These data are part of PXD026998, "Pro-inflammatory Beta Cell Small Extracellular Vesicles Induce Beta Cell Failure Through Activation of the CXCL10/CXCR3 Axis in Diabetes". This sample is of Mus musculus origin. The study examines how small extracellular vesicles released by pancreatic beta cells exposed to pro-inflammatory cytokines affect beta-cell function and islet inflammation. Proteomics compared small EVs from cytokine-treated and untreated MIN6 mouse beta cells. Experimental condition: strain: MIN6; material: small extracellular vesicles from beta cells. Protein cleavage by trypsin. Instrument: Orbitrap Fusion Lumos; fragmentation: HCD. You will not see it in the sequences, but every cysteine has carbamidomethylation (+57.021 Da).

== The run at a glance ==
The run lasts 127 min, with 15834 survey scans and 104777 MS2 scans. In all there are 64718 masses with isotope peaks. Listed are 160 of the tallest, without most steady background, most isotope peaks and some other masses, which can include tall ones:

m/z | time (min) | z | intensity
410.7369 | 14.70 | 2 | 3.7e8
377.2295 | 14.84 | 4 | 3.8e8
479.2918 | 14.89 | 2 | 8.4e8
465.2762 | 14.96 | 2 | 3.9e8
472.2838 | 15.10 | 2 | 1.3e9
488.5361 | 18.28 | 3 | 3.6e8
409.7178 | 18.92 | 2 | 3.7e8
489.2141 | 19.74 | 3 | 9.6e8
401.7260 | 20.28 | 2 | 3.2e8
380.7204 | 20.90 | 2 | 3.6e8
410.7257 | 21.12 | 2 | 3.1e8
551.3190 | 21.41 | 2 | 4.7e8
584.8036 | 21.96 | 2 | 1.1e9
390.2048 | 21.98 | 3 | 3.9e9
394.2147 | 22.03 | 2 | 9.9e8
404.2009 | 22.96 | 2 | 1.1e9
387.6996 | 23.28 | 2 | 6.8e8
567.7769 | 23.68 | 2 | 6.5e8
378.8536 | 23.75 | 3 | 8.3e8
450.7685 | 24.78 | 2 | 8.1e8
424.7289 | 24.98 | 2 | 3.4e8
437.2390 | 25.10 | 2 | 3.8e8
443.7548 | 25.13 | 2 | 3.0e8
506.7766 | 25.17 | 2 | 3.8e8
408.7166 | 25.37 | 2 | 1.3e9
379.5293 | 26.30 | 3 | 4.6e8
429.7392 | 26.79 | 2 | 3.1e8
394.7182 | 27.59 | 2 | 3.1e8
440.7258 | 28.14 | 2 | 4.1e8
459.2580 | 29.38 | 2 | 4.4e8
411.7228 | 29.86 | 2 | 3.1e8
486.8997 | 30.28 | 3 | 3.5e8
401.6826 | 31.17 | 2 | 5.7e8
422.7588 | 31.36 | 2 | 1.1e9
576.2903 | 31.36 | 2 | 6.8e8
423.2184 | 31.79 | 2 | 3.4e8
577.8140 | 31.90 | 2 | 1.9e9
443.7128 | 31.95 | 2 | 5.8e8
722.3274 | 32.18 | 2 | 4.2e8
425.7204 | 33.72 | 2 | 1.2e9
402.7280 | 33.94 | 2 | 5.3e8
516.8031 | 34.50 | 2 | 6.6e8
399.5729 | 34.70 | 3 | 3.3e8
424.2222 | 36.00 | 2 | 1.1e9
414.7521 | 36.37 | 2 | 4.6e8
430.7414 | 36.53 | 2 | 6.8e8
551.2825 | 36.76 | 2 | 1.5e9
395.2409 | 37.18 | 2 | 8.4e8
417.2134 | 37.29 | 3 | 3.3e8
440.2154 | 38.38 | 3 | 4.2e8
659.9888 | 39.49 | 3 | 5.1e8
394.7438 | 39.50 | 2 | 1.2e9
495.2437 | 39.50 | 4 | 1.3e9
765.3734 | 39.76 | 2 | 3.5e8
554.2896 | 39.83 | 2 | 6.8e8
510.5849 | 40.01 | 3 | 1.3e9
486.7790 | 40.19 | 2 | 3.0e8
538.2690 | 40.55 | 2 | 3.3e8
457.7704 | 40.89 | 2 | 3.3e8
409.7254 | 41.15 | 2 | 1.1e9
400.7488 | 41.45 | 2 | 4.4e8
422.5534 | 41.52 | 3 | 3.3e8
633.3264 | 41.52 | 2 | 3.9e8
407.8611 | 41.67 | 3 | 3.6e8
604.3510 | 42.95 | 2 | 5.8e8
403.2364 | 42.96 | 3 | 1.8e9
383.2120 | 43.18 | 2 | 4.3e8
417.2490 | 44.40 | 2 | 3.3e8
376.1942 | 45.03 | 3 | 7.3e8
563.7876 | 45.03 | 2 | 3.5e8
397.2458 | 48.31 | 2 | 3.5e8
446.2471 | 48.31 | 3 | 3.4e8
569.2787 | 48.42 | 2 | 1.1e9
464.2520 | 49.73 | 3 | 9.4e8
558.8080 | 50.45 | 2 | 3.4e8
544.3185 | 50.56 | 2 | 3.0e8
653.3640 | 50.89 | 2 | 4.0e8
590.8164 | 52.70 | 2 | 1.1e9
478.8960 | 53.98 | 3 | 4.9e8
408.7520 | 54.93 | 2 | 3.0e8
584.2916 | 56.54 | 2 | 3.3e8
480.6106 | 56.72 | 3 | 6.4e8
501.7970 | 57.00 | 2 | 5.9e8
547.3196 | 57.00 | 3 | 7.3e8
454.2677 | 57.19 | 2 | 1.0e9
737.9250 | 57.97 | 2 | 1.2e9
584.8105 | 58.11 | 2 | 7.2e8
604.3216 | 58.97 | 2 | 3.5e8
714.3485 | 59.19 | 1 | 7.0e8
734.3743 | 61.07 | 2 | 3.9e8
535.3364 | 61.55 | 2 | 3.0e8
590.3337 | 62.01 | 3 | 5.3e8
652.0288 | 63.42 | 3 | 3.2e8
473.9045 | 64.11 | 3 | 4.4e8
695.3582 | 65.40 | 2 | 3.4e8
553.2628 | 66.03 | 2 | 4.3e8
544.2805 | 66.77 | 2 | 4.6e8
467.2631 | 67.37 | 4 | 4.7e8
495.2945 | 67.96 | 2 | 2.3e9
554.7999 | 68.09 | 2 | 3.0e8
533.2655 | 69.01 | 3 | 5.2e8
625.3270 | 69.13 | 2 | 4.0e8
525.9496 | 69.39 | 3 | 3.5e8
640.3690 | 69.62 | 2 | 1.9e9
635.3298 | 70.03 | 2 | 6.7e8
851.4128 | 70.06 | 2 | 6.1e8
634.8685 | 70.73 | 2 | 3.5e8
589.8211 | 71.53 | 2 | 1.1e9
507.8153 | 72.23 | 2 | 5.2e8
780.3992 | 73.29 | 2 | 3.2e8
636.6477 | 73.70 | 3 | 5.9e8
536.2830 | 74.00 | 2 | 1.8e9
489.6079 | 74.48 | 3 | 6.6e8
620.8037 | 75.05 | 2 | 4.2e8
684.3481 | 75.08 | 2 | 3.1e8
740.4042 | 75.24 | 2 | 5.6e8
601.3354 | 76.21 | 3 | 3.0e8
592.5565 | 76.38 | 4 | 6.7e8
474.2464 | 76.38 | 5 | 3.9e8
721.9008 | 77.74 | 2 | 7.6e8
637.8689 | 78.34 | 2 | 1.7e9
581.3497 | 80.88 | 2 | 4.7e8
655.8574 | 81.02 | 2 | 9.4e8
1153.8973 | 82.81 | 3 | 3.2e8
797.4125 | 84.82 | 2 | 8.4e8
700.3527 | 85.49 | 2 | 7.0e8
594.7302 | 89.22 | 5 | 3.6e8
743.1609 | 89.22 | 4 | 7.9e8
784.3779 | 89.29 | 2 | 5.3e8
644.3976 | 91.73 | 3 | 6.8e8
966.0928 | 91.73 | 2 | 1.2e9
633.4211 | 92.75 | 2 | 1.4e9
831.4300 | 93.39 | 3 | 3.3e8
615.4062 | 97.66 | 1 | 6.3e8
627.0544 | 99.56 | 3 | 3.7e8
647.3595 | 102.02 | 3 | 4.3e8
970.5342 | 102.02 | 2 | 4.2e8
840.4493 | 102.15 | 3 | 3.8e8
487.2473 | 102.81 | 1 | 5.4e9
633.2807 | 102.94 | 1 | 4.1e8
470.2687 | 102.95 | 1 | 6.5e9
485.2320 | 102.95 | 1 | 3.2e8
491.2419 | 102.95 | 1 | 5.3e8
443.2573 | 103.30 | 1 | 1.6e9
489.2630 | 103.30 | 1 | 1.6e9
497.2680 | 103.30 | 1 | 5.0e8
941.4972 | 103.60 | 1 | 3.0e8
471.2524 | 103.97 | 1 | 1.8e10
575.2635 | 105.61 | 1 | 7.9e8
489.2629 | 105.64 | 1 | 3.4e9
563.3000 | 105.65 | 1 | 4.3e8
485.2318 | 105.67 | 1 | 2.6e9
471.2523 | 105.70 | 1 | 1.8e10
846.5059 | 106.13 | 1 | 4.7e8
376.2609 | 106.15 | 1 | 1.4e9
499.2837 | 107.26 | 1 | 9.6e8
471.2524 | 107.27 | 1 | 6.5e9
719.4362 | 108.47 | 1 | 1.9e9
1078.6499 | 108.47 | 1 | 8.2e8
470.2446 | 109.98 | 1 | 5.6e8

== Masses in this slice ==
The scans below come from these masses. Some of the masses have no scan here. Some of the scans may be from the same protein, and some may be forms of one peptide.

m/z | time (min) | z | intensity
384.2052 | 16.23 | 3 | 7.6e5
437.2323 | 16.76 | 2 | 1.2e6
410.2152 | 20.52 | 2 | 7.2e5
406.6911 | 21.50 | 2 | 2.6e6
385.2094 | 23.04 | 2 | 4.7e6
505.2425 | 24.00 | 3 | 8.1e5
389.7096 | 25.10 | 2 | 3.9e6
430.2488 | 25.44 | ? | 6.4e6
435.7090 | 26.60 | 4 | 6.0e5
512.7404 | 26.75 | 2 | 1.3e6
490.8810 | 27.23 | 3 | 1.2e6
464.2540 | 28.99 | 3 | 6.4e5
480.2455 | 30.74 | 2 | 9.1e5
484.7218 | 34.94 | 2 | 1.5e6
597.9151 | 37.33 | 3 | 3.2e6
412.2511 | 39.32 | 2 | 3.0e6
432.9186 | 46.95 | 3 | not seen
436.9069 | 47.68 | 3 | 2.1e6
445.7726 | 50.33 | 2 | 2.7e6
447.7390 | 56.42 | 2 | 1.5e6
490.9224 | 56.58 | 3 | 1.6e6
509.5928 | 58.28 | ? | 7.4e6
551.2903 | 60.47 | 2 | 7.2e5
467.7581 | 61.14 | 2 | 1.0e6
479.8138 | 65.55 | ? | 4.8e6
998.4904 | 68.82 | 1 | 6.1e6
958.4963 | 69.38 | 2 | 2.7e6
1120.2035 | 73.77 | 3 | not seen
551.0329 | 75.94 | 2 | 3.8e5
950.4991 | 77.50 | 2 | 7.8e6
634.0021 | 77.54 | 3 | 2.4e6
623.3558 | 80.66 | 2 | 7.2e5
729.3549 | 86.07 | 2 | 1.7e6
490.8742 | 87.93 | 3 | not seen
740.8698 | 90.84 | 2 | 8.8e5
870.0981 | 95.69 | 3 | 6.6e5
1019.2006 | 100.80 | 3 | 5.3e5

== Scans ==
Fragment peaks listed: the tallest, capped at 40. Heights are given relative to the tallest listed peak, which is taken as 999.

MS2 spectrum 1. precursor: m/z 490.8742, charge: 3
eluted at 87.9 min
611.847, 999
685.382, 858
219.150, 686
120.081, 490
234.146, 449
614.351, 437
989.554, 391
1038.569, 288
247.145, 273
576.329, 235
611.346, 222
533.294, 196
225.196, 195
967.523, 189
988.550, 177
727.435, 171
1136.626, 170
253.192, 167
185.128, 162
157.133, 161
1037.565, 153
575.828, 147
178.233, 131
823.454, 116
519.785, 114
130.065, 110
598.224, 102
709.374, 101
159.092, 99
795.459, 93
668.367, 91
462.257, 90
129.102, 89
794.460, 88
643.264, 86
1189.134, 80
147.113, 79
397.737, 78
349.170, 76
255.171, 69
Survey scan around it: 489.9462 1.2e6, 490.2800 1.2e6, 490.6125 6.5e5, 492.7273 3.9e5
Identified fragments: nothing assigned
Sequence: unidentified

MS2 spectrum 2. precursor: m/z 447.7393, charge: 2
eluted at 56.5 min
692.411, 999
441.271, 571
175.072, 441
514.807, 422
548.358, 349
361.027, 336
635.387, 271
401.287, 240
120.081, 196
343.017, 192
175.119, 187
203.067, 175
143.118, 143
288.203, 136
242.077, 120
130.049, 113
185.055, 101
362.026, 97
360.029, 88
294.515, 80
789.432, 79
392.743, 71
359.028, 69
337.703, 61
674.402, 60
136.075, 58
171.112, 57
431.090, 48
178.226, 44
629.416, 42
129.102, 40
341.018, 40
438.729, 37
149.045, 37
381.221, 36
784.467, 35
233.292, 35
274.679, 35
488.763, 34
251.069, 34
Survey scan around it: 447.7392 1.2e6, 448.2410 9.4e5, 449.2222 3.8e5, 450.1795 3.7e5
Identified fragments:
- 175.12: y1
- 288.20: y2
- 401.29: y3
- 548.36: y4
- 274.68: y4++
- 635.39: y5
- 692.41: y6
- 203.07: b2
- 674.40: y6-H2O
- 337.70: y6-H2O++
- 381.22: y7-H2O++
- 185.06: b2-H2O
- 242.08: b3-H2O
- 175.07: a2
- 438.73: precursor-H2O++
- 120.08: Imm-F
Sequence: DSGSFLLR, secure, 99%
From: Divergent protein kinase domain 2A (Dipk2a, Q3USZ8)

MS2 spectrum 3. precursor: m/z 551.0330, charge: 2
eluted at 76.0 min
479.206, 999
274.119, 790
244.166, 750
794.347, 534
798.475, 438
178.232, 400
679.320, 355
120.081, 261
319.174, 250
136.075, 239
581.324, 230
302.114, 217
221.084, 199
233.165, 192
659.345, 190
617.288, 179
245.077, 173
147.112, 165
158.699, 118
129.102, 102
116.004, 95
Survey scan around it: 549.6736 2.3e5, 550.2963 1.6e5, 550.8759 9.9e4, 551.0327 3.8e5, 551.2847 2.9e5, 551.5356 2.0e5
Identified fragments: nothing assigned
Sequence: no reliable match

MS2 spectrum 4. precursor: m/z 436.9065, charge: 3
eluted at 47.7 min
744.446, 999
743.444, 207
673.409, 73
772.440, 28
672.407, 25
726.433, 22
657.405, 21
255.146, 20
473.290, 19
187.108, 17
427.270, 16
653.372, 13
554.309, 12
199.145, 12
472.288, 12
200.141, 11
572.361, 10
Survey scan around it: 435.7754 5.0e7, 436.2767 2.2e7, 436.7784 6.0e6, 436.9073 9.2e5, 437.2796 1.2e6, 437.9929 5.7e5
Identified fragments:
- 554.31: y4
- 653.37: y5
Sequence: TGNLGNVVHIER, uncertain, 60%
From: Ribosomal protein eL22-like 1 (Rpl22l1, Q9D7S7), if the peptide is right

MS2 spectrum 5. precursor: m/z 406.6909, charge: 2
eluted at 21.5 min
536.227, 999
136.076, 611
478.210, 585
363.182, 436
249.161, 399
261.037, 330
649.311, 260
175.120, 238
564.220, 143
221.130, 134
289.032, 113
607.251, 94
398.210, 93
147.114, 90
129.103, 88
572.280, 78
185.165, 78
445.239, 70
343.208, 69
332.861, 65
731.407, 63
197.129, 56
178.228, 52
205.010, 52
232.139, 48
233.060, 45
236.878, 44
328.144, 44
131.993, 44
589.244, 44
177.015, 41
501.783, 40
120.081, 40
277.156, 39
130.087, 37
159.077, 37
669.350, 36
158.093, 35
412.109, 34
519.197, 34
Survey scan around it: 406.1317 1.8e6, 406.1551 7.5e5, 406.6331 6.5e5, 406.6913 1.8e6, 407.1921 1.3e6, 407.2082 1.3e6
Identified fragments:
- 175.12: y1
- 232.14: y2
- 536.23: y5
- 649.31: y6
- 277.16: b2
- 158.09: y1-NH3
- 519.20: y5-NH3
- 249.16: a2
- 136.08: Imm-Y
Sequence: YLGSCGR, probable, 85%

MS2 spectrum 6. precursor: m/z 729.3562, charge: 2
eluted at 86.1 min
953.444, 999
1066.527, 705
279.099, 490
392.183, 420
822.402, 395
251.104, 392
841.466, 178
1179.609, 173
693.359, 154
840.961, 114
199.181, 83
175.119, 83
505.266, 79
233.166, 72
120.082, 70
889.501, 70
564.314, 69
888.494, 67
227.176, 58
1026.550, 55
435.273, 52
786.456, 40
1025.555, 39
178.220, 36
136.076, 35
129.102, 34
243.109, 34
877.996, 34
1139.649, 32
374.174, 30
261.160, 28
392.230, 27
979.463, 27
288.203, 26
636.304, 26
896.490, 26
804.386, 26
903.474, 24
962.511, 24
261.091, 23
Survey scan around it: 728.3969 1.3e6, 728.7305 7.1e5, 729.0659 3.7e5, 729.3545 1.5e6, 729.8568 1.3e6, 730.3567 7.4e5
Identified fragments:
- 175.12: y1
- 288.20: y2
- 435.27: y3
- 564.31: y4
- 693.36: y5
- 822.40: y6
- 953.44: y7
- 1066.53: y8
- 1179.61: y9
- 279.10: b2
- 392.18: b3
- 505.27: b4
- 636.30: b5
- 804.39: y6-H2O
- 261.09: b2-H2O
- 374.17: b3-H2O
- 251.10: a2
- 199.18: int LL-CO
- 227.18: int LL
- 233.17: int FI-CO
- 261.16: int FI
- 120.08: Imm-F
- 136.08: Imm-Y
Sequence: DYLLMEEEFIR, secure, 99%
From: 26S proteasome regulatory subunit 4 (Psmc1, P62192)

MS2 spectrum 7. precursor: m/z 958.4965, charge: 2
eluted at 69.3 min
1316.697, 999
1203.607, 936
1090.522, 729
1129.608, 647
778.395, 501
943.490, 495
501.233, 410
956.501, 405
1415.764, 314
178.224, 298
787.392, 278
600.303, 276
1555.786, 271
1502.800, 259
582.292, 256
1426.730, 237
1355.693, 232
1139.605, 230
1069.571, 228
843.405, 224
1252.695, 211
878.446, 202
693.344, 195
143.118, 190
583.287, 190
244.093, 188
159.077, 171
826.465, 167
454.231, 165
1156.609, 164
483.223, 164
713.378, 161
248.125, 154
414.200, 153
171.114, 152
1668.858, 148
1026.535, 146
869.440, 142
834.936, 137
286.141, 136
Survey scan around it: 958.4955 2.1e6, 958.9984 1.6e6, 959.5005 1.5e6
Identified fragments:
- 248.13: y3
- 787.39: y8
- 943.49: y9
- 1090.52: y10
- 1203.61: y11
- 1316.70: y12
- 1415.76: y13
- 1502.80: y14
- 171.11: b2
- 286.14: b3
- 414.20: b4
- 501.23: b5
- 600.30: b6
- 713.38: b7
- 826.47: b8
- 1129.61: b10
- 1355.69: b12
- 1426.73: b13
- 1555.79: b14
- 778.40: b14++
- 1668.86: b15
- 834.94: b15++
- 878.45: b16++
- 1139.61: y11-CH4SO
- 1252.70: y12-CH4SO
- 483.22: b5-H2O
- 582.29: b6-H2O
- 869.44: b16-H2O++
- 143.12: a2
- 159.08: int SA
- 244.09: int DQ
Sequence: AVDQSVLLM(ox)RPEAELSAA, secure, 99%

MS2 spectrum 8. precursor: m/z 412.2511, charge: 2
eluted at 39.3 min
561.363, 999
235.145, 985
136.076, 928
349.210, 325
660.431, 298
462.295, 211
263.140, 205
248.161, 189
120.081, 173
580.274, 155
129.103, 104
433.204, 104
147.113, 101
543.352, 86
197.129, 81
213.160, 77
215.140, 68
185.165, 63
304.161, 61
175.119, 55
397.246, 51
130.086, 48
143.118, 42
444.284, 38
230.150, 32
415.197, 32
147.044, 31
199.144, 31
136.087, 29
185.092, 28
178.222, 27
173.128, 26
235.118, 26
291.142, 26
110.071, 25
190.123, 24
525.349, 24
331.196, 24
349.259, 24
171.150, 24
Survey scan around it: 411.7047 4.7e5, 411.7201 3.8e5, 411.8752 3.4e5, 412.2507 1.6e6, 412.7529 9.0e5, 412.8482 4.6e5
Identified fragments:
- 147.11: y1
- 248.16: y2
- 349.21: y3
- 462.30: y4
- 561.36: y5
- 660.43: y6
- 263.14: b2
- 129.10: y1-H2O
- 130.09: y1-NH3
- 230.15: y2-H2O
- 331.20: y3-H2O
- 444.28: y4-H2O
- 543.35: y5-H2O
- 235.15: a2
- 171.15: int VV-CO
- 185.17: int VL-CO
- 197.13: int LT-H2O
- 199.14: int VV
- 213.16: int VL
- 215.14: int LT
- 136.08: Imm-Y
Sequence: YVVLTTK, secure, 99%
From: Tissue alpha-L-fucosidase (Fuca1, Q99LJ1)

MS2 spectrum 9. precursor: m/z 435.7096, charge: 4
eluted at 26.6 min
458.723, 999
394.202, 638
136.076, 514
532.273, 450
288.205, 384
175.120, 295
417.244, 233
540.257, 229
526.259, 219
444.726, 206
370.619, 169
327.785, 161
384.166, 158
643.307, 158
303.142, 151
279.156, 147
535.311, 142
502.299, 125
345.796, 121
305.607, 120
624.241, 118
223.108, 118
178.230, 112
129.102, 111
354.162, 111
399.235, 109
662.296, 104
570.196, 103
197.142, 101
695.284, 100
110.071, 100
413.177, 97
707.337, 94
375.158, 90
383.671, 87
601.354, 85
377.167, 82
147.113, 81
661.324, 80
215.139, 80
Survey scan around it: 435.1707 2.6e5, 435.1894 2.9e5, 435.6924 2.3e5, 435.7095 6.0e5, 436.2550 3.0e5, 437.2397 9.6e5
Identified fragments:
- 175.12: y1
- 288.21: y2
- 417.24: y3
- 532.27: y4
- 661.32: y5
- 535.31: b4
- 394.20: b6++
- 458.72: b7++
- 540.26: b8++
- 662.30: b10++
- 399.24: y3-H2O
- 643.31: y5-H2O
- 110.07: Imm-H
- 136.08: Imm-Y
Sequence: LRQHHDEYEDEIR, secure, 99%
From: Carboxypeptidase D (Cpd, O89001)

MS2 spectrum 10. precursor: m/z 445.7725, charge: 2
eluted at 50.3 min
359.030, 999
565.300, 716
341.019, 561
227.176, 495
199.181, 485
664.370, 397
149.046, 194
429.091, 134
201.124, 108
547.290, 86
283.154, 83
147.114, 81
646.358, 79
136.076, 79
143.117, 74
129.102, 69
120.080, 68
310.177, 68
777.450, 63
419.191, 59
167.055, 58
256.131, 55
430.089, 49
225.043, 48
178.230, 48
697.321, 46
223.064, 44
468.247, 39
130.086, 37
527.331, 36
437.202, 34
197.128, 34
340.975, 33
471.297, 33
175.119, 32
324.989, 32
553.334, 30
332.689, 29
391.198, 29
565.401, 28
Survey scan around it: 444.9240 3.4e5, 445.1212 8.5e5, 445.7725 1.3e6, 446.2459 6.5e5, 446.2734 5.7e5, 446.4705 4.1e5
Identified fragments:
- 147.11: y1
- 310.18: y2
- 468.25: y4
- 565.30: y5
- 283.15: y5++
- 664.37: y6
- 332.69: y6++
- 777.45: y7
- 227.18: b2
- 129.10: y1-H2O
- 130.09: y1-NH3
- 547.29: y5-H2O
- 646.36: y6-H2O
- 199.18: a2
- 197.13: int VP
- 256.13: int PGT
- 419.19: int PGTY
- 136.08: Imm-Y
Sequence: LLVPGTYK, secure, 99%
From: Carboxypeptidase D (Cpd, O89001)

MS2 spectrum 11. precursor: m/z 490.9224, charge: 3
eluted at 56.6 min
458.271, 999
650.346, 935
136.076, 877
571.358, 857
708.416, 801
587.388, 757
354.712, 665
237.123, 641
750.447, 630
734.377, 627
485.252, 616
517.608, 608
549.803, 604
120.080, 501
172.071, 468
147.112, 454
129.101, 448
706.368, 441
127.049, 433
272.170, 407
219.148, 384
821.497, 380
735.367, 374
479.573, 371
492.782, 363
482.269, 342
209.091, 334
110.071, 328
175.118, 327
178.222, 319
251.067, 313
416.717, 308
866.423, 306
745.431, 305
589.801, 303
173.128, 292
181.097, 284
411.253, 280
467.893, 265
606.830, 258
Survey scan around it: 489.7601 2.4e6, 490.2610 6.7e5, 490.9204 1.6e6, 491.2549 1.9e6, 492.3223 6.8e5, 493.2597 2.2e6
Identified fragments:
- 175.12: y1
- 272.17: y2
- 458.27: y4
- 571.36: y5
- 708.42: y6
- 354.71: y6++
- 821.50: y7
- 411.25: y7++
- 492.78: y8++
- 549.80: y9++
- 606.83: y10++
- 650.35: y11++
- 172.07: b2
- 485.25: precursor-NH3+++
- 110.07: Imm-H
- 136.08: Imm-Y
Sequence: GNSNNYLHLSVPR, secure, 99%

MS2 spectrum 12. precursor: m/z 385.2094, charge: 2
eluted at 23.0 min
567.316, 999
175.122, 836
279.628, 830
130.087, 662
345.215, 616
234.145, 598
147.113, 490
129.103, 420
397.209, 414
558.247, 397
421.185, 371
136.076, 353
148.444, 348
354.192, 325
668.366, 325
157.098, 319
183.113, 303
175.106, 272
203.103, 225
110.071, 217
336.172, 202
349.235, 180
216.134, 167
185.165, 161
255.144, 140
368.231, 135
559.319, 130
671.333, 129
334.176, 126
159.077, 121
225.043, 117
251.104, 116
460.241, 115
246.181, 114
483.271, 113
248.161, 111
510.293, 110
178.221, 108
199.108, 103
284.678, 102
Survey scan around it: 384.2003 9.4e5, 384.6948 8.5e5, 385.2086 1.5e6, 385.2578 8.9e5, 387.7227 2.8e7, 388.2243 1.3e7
Identified fragments:
- 147.11: y1
- 234.15: y2
- 397.21: y3
- 510.29: y4
- 567.32: y5
- 668.37: y6
- 203.10: b2
- 129.10: y1-H2O
- 130.09: y1-NH3
- 216.13: y2-H2O
- 175.11: a2
- 334.18: int GLY
- 136.08: Imm-Y
Sequence: TTGLYSK, secure, 99%
From: Carboxypeptidase D (Cpd, O89001)

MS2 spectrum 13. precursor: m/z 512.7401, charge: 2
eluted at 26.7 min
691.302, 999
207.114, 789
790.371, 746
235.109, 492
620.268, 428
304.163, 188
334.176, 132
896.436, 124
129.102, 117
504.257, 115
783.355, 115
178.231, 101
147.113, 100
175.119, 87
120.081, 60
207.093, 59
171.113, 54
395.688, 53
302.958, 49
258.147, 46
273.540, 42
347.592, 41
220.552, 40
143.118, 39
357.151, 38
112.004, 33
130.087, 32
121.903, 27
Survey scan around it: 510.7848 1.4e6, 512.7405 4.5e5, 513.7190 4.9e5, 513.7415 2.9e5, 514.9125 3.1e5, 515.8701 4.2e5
Identified fragments:
- 175.12: y1
- 304.16: y2
- 620.27: y5
- 691.30: y6
- 790.37: y7
- 395.69: y7++
- 235.11: b2
- 334.18: b3
- 207.11: a2
- 143.12: int VA-CO
- 171.11: int VA
- 258.15: int VAS
- 120.08: Imm-F
Sequence: SFVASNDER, secure, 99%
From: Plexin-B2 (Plxnb2, B2RXS4)

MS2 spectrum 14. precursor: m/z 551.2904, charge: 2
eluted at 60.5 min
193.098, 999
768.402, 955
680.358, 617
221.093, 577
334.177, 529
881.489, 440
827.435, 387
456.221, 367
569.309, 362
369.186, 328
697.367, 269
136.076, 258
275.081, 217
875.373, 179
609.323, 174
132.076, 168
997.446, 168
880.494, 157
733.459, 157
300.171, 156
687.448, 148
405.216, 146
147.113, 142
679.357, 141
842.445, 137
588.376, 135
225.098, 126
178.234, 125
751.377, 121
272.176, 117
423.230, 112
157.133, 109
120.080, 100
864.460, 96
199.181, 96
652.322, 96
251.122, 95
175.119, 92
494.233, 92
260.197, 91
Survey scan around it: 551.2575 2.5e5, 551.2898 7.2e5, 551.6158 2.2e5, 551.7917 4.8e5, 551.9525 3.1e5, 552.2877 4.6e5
Identified fragments:
- 369.19: y3
- 456.22: y4
- 569.31: y5
- 697.37: y6
- 768.40: y7
- 881.49: y8
- 221.09: b2
- 334.18: b3
- 405.22: b4
- 679.36: y6-H2O
- 751.38: y7-NH3
- 864.46: y8-NH3
- 193.10: a2
- 225.10: int SH
- 136.08: Imm-Y
Sequence: GYLAQLSHNV, secure, 99%
From: Divergent protein kinase domain 2A (Dipk2a, Q3USZ8)

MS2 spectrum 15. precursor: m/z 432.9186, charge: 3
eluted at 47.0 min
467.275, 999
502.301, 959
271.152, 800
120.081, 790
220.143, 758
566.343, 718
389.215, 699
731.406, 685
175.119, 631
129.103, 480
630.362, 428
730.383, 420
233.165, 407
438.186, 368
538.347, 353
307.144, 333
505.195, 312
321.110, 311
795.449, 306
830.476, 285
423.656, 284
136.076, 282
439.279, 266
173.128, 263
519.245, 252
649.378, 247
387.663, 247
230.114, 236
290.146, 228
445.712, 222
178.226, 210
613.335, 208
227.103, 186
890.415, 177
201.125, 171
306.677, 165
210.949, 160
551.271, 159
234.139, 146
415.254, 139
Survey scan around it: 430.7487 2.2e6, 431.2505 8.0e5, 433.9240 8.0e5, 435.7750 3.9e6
Identified fragments:
- 175.12: y1
- 290.15: y2
- 389.22: y3
- 502.30: y4
- 630.36: y5
- 731.41: y6
- 830.48: y7
- 271.15: b2
- 467.28: b4
- 234.14: b4++
- 566.34: b5
- 795.45: b7
- 613.34: y5-NH3
- 306.68: y5-H2O++
- 649.38: b6-H2O
- 439.28: a4
- 538.35: a5
- 173.13: int VT-CO
- 201.13: int VT
- 230.11: int TQ
Sequence: RNPVVTQLVDR, secure, 99%
From: Carboxypeptidase D (Cpd, O89001)

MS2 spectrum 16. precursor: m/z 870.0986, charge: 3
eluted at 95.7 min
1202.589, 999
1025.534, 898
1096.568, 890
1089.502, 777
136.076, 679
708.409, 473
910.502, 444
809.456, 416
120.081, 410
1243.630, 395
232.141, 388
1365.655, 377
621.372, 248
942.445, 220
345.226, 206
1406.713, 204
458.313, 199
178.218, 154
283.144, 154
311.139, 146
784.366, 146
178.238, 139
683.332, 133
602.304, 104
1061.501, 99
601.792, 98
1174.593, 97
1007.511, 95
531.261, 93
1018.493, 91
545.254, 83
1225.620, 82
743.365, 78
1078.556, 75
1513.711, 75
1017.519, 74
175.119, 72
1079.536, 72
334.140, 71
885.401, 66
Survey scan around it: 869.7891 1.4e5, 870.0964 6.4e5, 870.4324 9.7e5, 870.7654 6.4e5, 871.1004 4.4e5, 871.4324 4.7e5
Identified fragments:
- 175.12: y1
- 232.14: y2
- 345.23: y3
- 458.31: y4
- 621.37: y5
- 708.41: y6
- 809.46: y7
- 910.50: y8
- 1025.53: y9
- 1096.57: y10
- 1243.63: y11
- 1406.71: y12
- 784.37: b7
- 885.40: b8
- 942.45: b9
- 1089.50: b10
- 545.25: b10++
- 1202.59: b11
- 601.79: b11++
- 1365.66: b12
- 683.33: b12++
- 1007.51: y9-H2O
- 1078.56: y10-H2O
- 1079.54: y10-NH3
- 1225.62: y11-H2O
- 1174.59: a11
- 283.14: int YF-CO
- 311.14: int YF
- 334.14: int FAD
- 120.08: Imm-F
- 136.08: Imm-Y
Sequence: ALDFHAETGFIYFADTTSYLIGR, secure, 99%
From: Prolow-density lipoprotein receptor-related protein 1 (Lrp1, Q91ZX7)

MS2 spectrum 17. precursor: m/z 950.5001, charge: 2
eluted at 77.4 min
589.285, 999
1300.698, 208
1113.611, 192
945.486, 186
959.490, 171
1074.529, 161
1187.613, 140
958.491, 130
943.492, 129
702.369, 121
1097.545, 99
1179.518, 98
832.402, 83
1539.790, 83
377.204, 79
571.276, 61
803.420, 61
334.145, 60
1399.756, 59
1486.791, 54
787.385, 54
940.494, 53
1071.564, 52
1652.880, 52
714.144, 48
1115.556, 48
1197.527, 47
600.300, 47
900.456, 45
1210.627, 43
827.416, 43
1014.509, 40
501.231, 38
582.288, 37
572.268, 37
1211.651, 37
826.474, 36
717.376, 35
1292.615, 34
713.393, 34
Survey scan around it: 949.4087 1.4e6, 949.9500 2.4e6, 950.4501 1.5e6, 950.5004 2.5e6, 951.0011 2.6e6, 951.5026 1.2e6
Against scan 7, the neutral mass is about 15.99 Da lighter. Shared peaks include that scan's b5, b6, b7, b8, y8 and y9. Moved by the same mass: that scan's b10 to 1113.61, b14 to 1539.79, b15 to 1652.88, y10 to 1074.53, y11 to 1187.61.
Identified fragments:
- 787.39: y8
- 943.49: y9
- 1074.53: y10
- 1187.61: y11
- 1300.70: y12
- 1399.76: y13
- 1486.79: y14
- 501.23: b5
- 600.30: b6
- 713.39: b7
- 826.47: b8
- 1113.61: b10
- 1539.79: b14
- 1652.88: b15
- 582.29: b6-H2O
- 940.49: b9-NH3
Sequence: AVDQSVLLMRPEAELSAA, secure, 99%

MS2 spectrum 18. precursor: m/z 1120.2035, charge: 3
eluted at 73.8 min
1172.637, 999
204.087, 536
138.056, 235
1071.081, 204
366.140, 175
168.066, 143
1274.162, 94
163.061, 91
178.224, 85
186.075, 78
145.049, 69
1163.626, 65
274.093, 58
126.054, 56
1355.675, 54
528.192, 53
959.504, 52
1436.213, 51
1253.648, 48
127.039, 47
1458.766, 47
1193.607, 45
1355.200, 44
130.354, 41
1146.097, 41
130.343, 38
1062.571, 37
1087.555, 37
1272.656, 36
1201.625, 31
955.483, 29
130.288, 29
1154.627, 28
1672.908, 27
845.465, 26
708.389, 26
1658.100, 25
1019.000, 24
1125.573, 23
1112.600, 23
Identified fragments:
- 708.39: y6
- 845.47: y7
- 959.50: y8
- 1201.63: y10
- 1272.66: y11
- 1458.77: y13
- 1672.91: y15
- 138.06: HexNAc fragment
- 168.07: HexNAc-2H2O
- 186.08: HexNAc-H2O
- 204.09: HexNAc
- 366.14: HexHexNAc
- 528.19: Hex2HexNAc
- 1071.08: Y0++
- 1172.64: Y1++
- 1274.16: Y2++
- 1355.20: Y3++
- 1436.21: Y4++
Sequence: GILN(HexNAc2Hex5)ATLSVAEINHPVTTYK as its M+1 isotope, probable, 90%
From: Carboxypeptidase D (Cpd, O89001)

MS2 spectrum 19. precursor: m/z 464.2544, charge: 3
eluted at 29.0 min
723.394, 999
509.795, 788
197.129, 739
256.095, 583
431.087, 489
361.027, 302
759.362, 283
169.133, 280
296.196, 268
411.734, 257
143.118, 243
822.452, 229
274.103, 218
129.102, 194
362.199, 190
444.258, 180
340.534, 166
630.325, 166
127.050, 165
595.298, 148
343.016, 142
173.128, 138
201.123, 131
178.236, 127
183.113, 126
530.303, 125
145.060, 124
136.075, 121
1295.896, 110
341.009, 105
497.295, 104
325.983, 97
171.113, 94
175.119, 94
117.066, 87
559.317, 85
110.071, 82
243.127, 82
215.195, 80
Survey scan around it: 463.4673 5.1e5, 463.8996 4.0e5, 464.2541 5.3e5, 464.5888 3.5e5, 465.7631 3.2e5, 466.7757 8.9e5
Identified fragments:
- 497.30: y4
- 723.39: y6
- 362.20: y6++
- 822.45: y7
- 411.73: y7++
- 509.80: y9++
- 145.06: b2
- 274.10: b3
- 129.10: y1-H2O
- 127.05: b2-H2O
- 256.10: b3-H2O
- 117.07: a2
- 169.13: int VP-CO
- 197.13: int VP
- 296.20: int VPV
- 110.07: Imm-H
Sequence: GSEVPVVPEHGRK, secure, 99%

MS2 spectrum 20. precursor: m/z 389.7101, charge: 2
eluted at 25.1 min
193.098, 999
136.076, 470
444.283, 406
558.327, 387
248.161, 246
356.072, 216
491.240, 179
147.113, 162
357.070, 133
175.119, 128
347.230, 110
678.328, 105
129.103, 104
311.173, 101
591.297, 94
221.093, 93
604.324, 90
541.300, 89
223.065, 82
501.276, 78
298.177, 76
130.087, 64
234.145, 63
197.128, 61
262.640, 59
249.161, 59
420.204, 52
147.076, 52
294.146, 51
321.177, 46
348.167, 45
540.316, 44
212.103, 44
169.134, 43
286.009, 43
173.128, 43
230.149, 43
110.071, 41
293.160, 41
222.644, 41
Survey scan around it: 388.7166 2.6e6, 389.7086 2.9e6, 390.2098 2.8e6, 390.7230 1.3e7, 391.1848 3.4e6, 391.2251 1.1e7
Identified fragments:
- 147.11: y1
- 248.16: y2
- 347.23: y3
- 444.28: y4
- 222.64: y4++
- 558.33: y5
- 221.09: b2
- 129.10: y1-H2O
- 130.09: y1-NH3
- 230.15: y2-H2O
- 540.32: y5-H2O
- 541.30: y5-NH3
- 193.10: a2
- 169.13: int PV-CO
- 197.13: int PV
- 212.10: int NP
- 298.18: int PVT
- 311.17: int NPV
- 136.08: Imm-Y
Sequence: GYNPVTK, secure, 99%
From: Carboxypeptidase D (Cpd, O89001)

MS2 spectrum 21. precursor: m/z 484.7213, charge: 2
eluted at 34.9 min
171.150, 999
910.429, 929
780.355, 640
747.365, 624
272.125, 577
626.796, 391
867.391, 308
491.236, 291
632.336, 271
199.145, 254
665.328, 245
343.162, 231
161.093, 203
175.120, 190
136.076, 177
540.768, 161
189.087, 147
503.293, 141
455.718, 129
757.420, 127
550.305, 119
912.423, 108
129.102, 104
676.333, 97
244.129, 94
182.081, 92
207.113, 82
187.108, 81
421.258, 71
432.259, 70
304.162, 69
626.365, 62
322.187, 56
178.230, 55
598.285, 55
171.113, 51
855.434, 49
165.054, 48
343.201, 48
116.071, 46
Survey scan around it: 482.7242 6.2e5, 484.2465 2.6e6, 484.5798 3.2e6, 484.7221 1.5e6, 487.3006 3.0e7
Identified fragments:
- 175.12: y1
- 322.19: y2
- 421.26: y3
- 550.31: y4
- 665.33: y5
- 780.36: y6
- 867.39: y7
- 189.09: b2
- 161.09: a2
Sequence: TSDDEVFR, secure, 99%
From: Carboxypeptidase D (Cpd, O89001)

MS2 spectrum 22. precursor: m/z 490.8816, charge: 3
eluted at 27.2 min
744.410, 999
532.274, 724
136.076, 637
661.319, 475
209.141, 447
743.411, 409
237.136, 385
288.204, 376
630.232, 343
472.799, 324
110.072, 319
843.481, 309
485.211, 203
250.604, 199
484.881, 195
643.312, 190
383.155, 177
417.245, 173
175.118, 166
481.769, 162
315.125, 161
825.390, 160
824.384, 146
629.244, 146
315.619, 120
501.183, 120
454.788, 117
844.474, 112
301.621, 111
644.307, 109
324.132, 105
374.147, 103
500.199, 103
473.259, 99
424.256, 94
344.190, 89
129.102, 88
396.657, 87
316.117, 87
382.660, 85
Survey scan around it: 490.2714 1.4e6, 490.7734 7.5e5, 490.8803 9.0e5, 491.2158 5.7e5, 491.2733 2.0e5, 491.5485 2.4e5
Against scan 9, this peptide measures about 269.19 Da lighter. Recurring here: scan 9's y1, y2, y3, y4 and y5. Moved by the same mass, divided by the ion's charge: that scan's b7++ to 324.13 (b5++ here).
Identified fragments:
- 175.12: y1
- 288.20: y2
- 417.25: y3
- 532.27: y4
- 661.32: y5
- 824.38: y6
- 324.13: b5++
- 643.31: y5-H2O
- 500.20: b4-H2O
- 501.18: b4-NH3
- 250.60: b4-H2O++
- 629.24: b5-H2O
- 630.23: b5-NH3
- 315.13: b5-H2O++
- 315.62: b5-NH3++
- 396.66: b6-H2O++
- 484.88: precursor-H2O+++
- 485.21: precursor-NH3+++
- 110.07: Imm-H
- 136.08: Imm-Y
Sequence: QHHDEYEDEIR, secure, 99%
From: Carboxypeptidase D (Cpd, O89001)

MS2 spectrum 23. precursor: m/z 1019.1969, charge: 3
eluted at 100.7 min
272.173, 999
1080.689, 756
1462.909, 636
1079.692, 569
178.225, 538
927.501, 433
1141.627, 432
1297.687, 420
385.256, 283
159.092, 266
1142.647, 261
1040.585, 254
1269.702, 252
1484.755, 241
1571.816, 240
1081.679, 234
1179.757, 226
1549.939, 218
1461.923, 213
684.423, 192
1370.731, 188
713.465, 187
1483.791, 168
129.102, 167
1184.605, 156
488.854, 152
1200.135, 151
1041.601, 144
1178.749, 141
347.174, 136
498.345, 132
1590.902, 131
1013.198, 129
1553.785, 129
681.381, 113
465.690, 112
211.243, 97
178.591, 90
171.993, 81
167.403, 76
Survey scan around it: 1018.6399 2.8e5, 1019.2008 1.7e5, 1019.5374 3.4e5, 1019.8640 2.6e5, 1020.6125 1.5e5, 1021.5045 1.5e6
Identified fragments:
- 272.17: y2
- 385.26: y3
- 498.35: y4
- 684.42: y5
- 927.50: y7
- 1040.59: y8
- 1141.63: y9
- 1269.70: y10
- 1370.73: y11
- 1484.76: y24++
- 1184.61: b10
- 1297.69: b11
- 1483.79: b12
- 1553.79: b13-NH3
- 1013.20: precursor-H2O+++
- 159.09: Imm-W
Sequence: SKPLEDQLCLLWSDTQTLQDWLLPR, favoured, 70% or SKPLEDQLCLLWSNTQTLQDWLLPR as its M+1 isotope, outside chance, 25%
From: Secretin (Sct, Q08535) (or a close relative), if the peptide is right

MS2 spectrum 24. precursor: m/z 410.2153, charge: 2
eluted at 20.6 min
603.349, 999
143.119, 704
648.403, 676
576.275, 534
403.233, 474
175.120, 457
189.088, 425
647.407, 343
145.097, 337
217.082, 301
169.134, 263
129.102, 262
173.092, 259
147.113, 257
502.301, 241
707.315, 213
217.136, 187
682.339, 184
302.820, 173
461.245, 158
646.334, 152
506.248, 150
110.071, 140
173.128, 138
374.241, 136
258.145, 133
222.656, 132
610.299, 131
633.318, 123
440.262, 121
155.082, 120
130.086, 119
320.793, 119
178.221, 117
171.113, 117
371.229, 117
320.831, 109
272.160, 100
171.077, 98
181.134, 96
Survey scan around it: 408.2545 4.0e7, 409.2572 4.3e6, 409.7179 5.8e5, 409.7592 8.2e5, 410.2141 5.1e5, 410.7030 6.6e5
Identified fragments:
- 175.12: y1
- 403.23: y3
- 502.30: y4
- 603.35: y5
- 217.08: b2
- 189.09: a2
Sequence: SETVVER, probable, 90%
From: Plexin-B2 (Plxnb2, B2RXS4)

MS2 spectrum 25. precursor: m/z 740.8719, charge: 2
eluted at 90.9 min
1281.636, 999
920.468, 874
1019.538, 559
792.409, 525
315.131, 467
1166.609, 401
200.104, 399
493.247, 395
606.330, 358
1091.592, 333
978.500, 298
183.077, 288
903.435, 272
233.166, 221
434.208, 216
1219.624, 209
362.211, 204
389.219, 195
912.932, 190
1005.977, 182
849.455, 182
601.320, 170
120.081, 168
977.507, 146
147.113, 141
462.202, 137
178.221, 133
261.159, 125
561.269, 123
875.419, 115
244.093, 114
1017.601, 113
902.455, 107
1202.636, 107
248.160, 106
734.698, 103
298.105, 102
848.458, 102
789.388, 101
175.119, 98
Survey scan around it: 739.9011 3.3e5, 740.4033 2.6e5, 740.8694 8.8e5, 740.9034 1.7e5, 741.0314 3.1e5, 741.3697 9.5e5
Identified fragments:
- 147.11: y1
- 248.16: y2
- 493.25: y4
- 606.33: y5
- 792.41: y6
- 920.47: y7
- 1019.54: y8
- 1166.61: y9
- 1281.64: y10
- 200.10: b2
- 315.13: b3
- 462.20: b4
- 561.27: b5
- 902.46: y7-H2O
- 903.44: y7-NH3
- 183.08: b2-NH3
- 298.11: b3-NH3
- 244.09: int QD
- 120.08: Imm-F
Sequence: AQDFVQWLMNTK, secure, 99%
From: Pro-glucagon (Gcg, P55095)

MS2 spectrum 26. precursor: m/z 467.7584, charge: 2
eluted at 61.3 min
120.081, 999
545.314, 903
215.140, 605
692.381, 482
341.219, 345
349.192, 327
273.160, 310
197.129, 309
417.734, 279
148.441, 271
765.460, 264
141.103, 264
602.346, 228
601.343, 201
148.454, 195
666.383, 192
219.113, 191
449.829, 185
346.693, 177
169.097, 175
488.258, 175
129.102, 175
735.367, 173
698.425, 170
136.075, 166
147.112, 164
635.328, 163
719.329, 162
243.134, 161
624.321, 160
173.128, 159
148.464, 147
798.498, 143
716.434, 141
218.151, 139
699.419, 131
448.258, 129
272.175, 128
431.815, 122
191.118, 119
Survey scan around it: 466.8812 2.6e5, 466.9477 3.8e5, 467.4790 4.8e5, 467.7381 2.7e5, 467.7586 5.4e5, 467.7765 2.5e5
Identified fragments:
- 147.11: y1
- 218.15: y2
- 349.19: y3
- 448.26: y4
- 545.31: y5
- 273.16: y5++
- 692.38: y6
- 346.69: y6++
- 243.13: b2
- 129.10: y1-H2O
- 215.14: a2
- 197.13: int PV
- 120.08: Imm-F
Sequence: EIFPVMAK, secure, 99%
From: Mannose-1-phosphate guanylyltransferase catalytic subunit beta (Gmppb, Q8BTZ7)

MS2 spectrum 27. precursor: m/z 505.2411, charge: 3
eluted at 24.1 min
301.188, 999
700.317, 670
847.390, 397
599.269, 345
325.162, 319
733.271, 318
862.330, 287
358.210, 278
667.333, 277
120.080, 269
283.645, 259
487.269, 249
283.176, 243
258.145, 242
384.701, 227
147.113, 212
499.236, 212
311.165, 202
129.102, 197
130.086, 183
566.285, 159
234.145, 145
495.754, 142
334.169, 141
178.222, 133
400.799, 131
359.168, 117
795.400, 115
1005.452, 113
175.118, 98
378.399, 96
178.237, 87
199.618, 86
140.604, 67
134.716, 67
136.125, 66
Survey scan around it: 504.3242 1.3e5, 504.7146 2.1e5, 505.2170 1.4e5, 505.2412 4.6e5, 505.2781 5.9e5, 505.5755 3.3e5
Identified fragments:
- 147.11: y1
- 234.15: y2
- 599.27: y5
- 700.32: y6
- 847.39: y7
- 1005.45: y9
- 566.29: b5
- 283.65: b5++
- 667.33: b6
- 334.17: b6++
- 129.10: y1-H2O
- 130.09: y1-NH3
- 325.16: b6-H2O++
- 499.24: precursor-H2O+++
- 120.08: Imm-F
Sequence: RHSQGTFTSDYSK, secure, 99%
From: Pro-glucagon (Gcg, P55095)

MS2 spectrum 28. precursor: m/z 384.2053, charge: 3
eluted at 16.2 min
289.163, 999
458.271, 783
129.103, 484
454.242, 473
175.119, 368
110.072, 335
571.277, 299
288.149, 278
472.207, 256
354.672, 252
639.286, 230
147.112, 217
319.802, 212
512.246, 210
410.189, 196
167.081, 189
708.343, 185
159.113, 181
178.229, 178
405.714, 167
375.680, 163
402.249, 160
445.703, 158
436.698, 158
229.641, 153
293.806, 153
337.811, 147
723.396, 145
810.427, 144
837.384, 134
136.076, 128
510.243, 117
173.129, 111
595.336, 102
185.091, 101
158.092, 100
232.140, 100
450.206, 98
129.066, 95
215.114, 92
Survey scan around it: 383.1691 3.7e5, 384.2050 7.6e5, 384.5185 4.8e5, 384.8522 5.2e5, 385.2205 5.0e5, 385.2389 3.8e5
Identified fragments:
- 175.12: y1
- 458.27: y4
- 229.64: y4++
- 595.34: y5
- 723.40: y7
- 810.43: y8
- 405.71: y8++
- 454.24: y9++
- 158.09: y1-NH3
- 289.16: y5-H2O++
- 129.07: int GA
- 167.08: int PS-H2O
- 185.09: int PS
- 110.07: Imm-H
Sequence: KDPSGAHPSVR, secure, 99%
From: KH domain-containing, RNA-binding, signal transduction-associated protein 1 (Khdrbs1, Q60749)

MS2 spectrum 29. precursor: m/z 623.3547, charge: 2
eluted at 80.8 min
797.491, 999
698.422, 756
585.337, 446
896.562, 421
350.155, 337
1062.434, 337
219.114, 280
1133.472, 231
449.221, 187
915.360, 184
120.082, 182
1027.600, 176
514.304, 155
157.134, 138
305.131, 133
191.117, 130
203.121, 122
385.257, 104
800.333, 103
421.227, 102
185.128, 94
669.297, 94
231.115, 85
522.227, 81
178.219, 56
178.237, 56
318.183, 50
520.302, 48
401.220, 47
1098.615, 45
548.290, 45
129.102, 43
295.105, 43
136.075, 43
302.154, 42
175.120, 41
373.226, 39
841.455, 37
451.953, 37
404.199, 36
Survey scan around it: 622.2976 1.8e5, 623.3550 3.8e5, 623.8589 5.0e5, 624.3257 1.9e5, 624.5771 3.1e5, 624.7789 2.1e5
Identified fragments:
- 175.12: y1
- 385.26: y3
- 514.30: y4
- 585.34: y5
- 698.42: y6
- 797.49: y7
- 896.56: y8
- 1027.60: y9
- 219.11: b2
- 350.16: b3
- 449.22: b4
- 548.29: b5
- 191.12: a2
- 421.23: a4
- 157.13: int IA-CO
- 185.13: int IA
- 203.12: int MV-CO
- 231.12: int MV
- 302.15: int AMV
- 401.22: int AMVV
- 120.08: Imm-F
Sequence: FAMVVIAEPLR, secure, 99%
From: Plexin-B2 (Plxnb2, B2RXS4)

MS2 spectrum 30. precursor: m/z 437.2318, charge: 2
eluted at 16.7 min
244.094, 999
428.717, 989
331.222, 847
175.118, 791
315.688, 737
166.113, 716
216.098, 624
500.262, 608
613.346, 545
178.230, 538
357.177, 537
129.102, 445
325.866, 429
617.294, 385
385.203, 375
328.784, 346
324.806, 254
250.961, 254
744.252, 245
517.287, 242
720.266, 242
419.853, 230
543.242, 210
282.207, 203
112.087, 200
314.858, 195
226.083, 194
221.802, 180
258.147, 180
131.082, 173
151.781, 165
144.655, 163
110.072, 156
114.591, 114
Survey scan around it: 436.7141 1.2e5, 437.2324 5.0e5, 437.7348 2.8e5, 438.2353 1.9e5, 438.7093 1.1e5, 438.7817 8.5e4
Identified fragments:
- 175.12: y1
- 331.22: y2
- 517.29: y4
- 315.69: y5++
- 244.09: b2
- 357.18: b3
- 543.24: b5
- 500.26: y4-NH3
- 613.35: y5-NH3
- 226.08: b2-H2O
- 216.10: a2
- 428.72: precursor-NH3++
- 112.09: Imm-R-NH3
Sequence: NELADRR, probable, 85%
From: Divergent protein kinase domain 2A (Dipk2a, Q3USZ8)

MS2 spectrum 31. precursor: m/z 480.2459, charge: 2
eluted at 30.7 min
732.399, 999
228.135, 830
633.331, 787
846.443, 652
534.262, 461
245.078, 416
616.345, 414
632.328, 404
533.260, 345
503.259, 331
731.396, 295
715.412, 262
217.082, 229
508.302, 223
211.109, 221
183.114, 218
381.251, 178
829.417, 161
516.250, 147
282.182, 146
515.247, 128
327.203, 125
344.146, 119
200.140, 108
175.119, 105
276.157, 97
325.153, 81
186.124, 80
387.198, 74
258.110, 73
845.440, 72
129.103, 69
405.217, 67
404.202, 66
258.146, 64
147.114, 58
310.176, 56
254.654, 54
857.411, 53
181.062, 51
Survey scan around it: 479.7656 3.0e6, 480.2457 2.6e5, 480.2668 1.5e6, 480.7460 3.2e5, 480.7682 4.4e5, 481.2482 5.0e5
Identified fragments:
- 175.12: y1
- 503.26: y4
- 616.35: y5
- 715.41: y6
- 245.08: b2
- 344.15: b3
- 217.08: a2
Sequence: DEVIVNDR, probable, 95%
From: Tissue alpha-L-fucosidase (Fuca1, Q99LJ1)
Likely interfering peptide: LNVVEQEK (2+, m/z 479.77): y1 147.11, b2 228.14, y2 276.16, b3 327.20, y4 533.26, y5 632.33, y6 731.40, y7 845.44

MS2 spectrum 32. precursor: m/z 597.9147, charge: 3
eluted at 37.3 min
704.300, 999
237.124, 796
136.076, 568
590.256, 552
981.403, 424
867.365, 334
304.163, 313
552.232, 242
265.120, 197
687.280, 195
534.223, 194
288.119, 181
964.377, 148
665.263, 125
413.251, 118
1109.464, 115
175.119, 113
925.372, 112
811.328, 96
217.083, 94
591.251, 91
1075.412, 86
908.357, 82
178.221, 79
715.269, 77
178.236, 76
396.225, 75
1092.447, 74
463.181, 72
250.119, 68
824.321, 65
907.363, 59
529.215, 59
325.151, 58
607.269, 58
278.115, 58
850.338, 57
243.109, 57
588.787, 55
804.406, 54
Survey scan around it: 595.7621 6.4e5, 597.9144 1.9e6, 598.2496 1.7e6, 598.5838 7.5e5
Identified fragments:
- 175.12: y1
- 304.16: y2
- 590.26: y5
- 704.30: y6
- 867.37: y7
- 981.40: y8
- 1109.46: y9
- 265.12: b2
- 552.23: b5
- 811.33: b7
- 925.37: b8
- 687.28: y6-NH3
- 850.34: y7-NH3
- 964.38: y8-NH3
- 1092.45: y9-NH3
- 463.18: b4-H2O
- 534.22: b5-H2O
- 665.26: b6-H2O
- 907.36: b8-H2O
- 908.36: b8-NH3
- 237.12: a2
- 217.08: int TD
- 243.11: int QN
- 250.12: int NY-CO
- 278.12: int NY
- 288.12: int TDA
- 136.08: Imm-Y
Sequence: TYTDAMQNYNGNDER, secure, 99%
From: Tetraspanin-7 (Tspan7, Q62283)

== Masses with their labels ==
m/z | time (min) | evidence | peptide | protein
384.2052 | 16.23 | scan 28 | KDPSGAHPSVR | Khdrbs1
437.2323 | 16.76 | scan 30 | NELADRR | Dipk2a
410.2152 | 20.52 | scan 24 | SETVVER | Plxnb2
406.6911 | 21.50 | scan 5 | YLGSCGR | -
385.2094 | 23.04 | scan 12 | TTGLYSK | Cpd
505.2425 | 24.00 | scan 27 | RHSQGTFTSDYSK | Gcg
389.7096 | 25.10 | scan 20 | GYNPVTK | Cpd
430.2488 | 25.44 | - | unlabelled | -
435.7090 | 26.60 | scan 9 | LRQHHDEYEDEIR | Cpd
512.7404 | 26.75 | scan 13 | SFVASNDER | Plxnb2
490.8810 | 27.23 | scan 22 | QHHDEYEDEIR | Cpd
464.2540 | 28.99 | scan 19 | GSEVPVVPEHGRK | -
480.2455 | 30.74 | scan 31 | DEVIVNDR | Fuca1
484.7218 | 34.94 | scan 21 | TSDDEVFR | Cpd
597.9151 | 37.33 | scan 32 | TYTDAMQNYNGNDER | Tspan7
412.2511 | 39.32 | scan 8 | YVVLTTK | Fuca1
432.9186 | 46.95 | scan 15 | RNPVVTQLVDR | Cpd
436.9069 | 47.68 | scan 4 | TGNLGNVVHIER (uncertain) | Rpl22l1, if the peptide is right
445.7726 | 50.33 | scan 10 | LLVPGTYK | Cpd
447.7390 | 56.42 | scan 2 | DSGSFLLR | Dipk2a
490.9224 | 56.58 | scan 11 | GNSNNYLHLSVPR | -
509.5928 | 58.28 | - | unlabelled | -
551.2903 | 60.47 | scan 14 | GYLAQLSHNV | Dipk2a
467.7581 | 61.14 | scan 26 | EIFPVMAK | Gmppb
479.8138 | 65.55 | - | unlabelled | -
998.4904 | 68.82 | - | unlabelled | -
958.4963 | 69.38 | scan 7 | AVDQSVLLM(ox)RPEAELSAA | -
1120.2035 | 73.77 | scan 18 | GILN(HexNAc2Hex5)ATLSVAEINHPVTTYK as its M+1 isotope | Cpd
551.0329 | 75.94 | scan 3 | unlabelled | -
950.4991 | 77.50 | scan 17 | AVDQSVLLMRPEAELSAA | -
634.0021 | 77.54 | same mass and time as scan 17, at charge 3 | AVDQSVLLMRPEAELSAA | -
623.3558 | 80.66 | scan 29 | FAMVVIAEPLR | Plxnb2
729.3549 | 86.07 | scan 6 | DYLLMEEEFIR | Psmc1
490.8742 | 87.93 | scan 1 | unlabelled | -
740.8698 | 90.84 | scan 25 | AQDFVQWLMNTK | Gcg
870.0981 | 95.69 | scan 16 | ALDFHAETGFIYFADTTSYLIGR | Lrp1
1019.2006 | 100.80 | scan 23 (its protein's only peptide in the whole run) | SKPLEDQLCLLWSDTQTLQDWLLPR (uncertain) | Sct (or a close relative), if the peptide is right (rests on one peptide)

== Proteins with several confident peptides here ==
- Scans 2, 14 and 30: 3 peptides of Divergent protein kinase domain 2A (Dipk2a, Q3USZ8). These scans cover residues 42-48, 188-195 and 420-429 of its 430 residues.
- Scans 8 and 31: 2 peptides of Tissue alpha-L-fucosidase (Fuca1, Q99LJ1). These scans cover residues 117-123 and 243-250 of its 452 residues.
- Scans 9, 10, 12, 15, 18, 20, 21 and 22: 8 peptides of Carboxypeptidase D (Cpd, O89001). These scans cover residues 274-288, 807-826, 833-840, 847-853, 1014-1024 and 1334-1346 of its 1377 residues.
- Scans 13, 24 and 29: 3 peptides of Plexin-B2 (Plxnb2, B2RXS4). These scans cover residues 142-150, 1017-1027 and 1397-1403 of its 1842 residues.
- Scans 25 and 27: 2 peptides of Pro-glucagon (Gcg, P55095). These scans cover residues 52-64 and 71-82 of its 180 residues.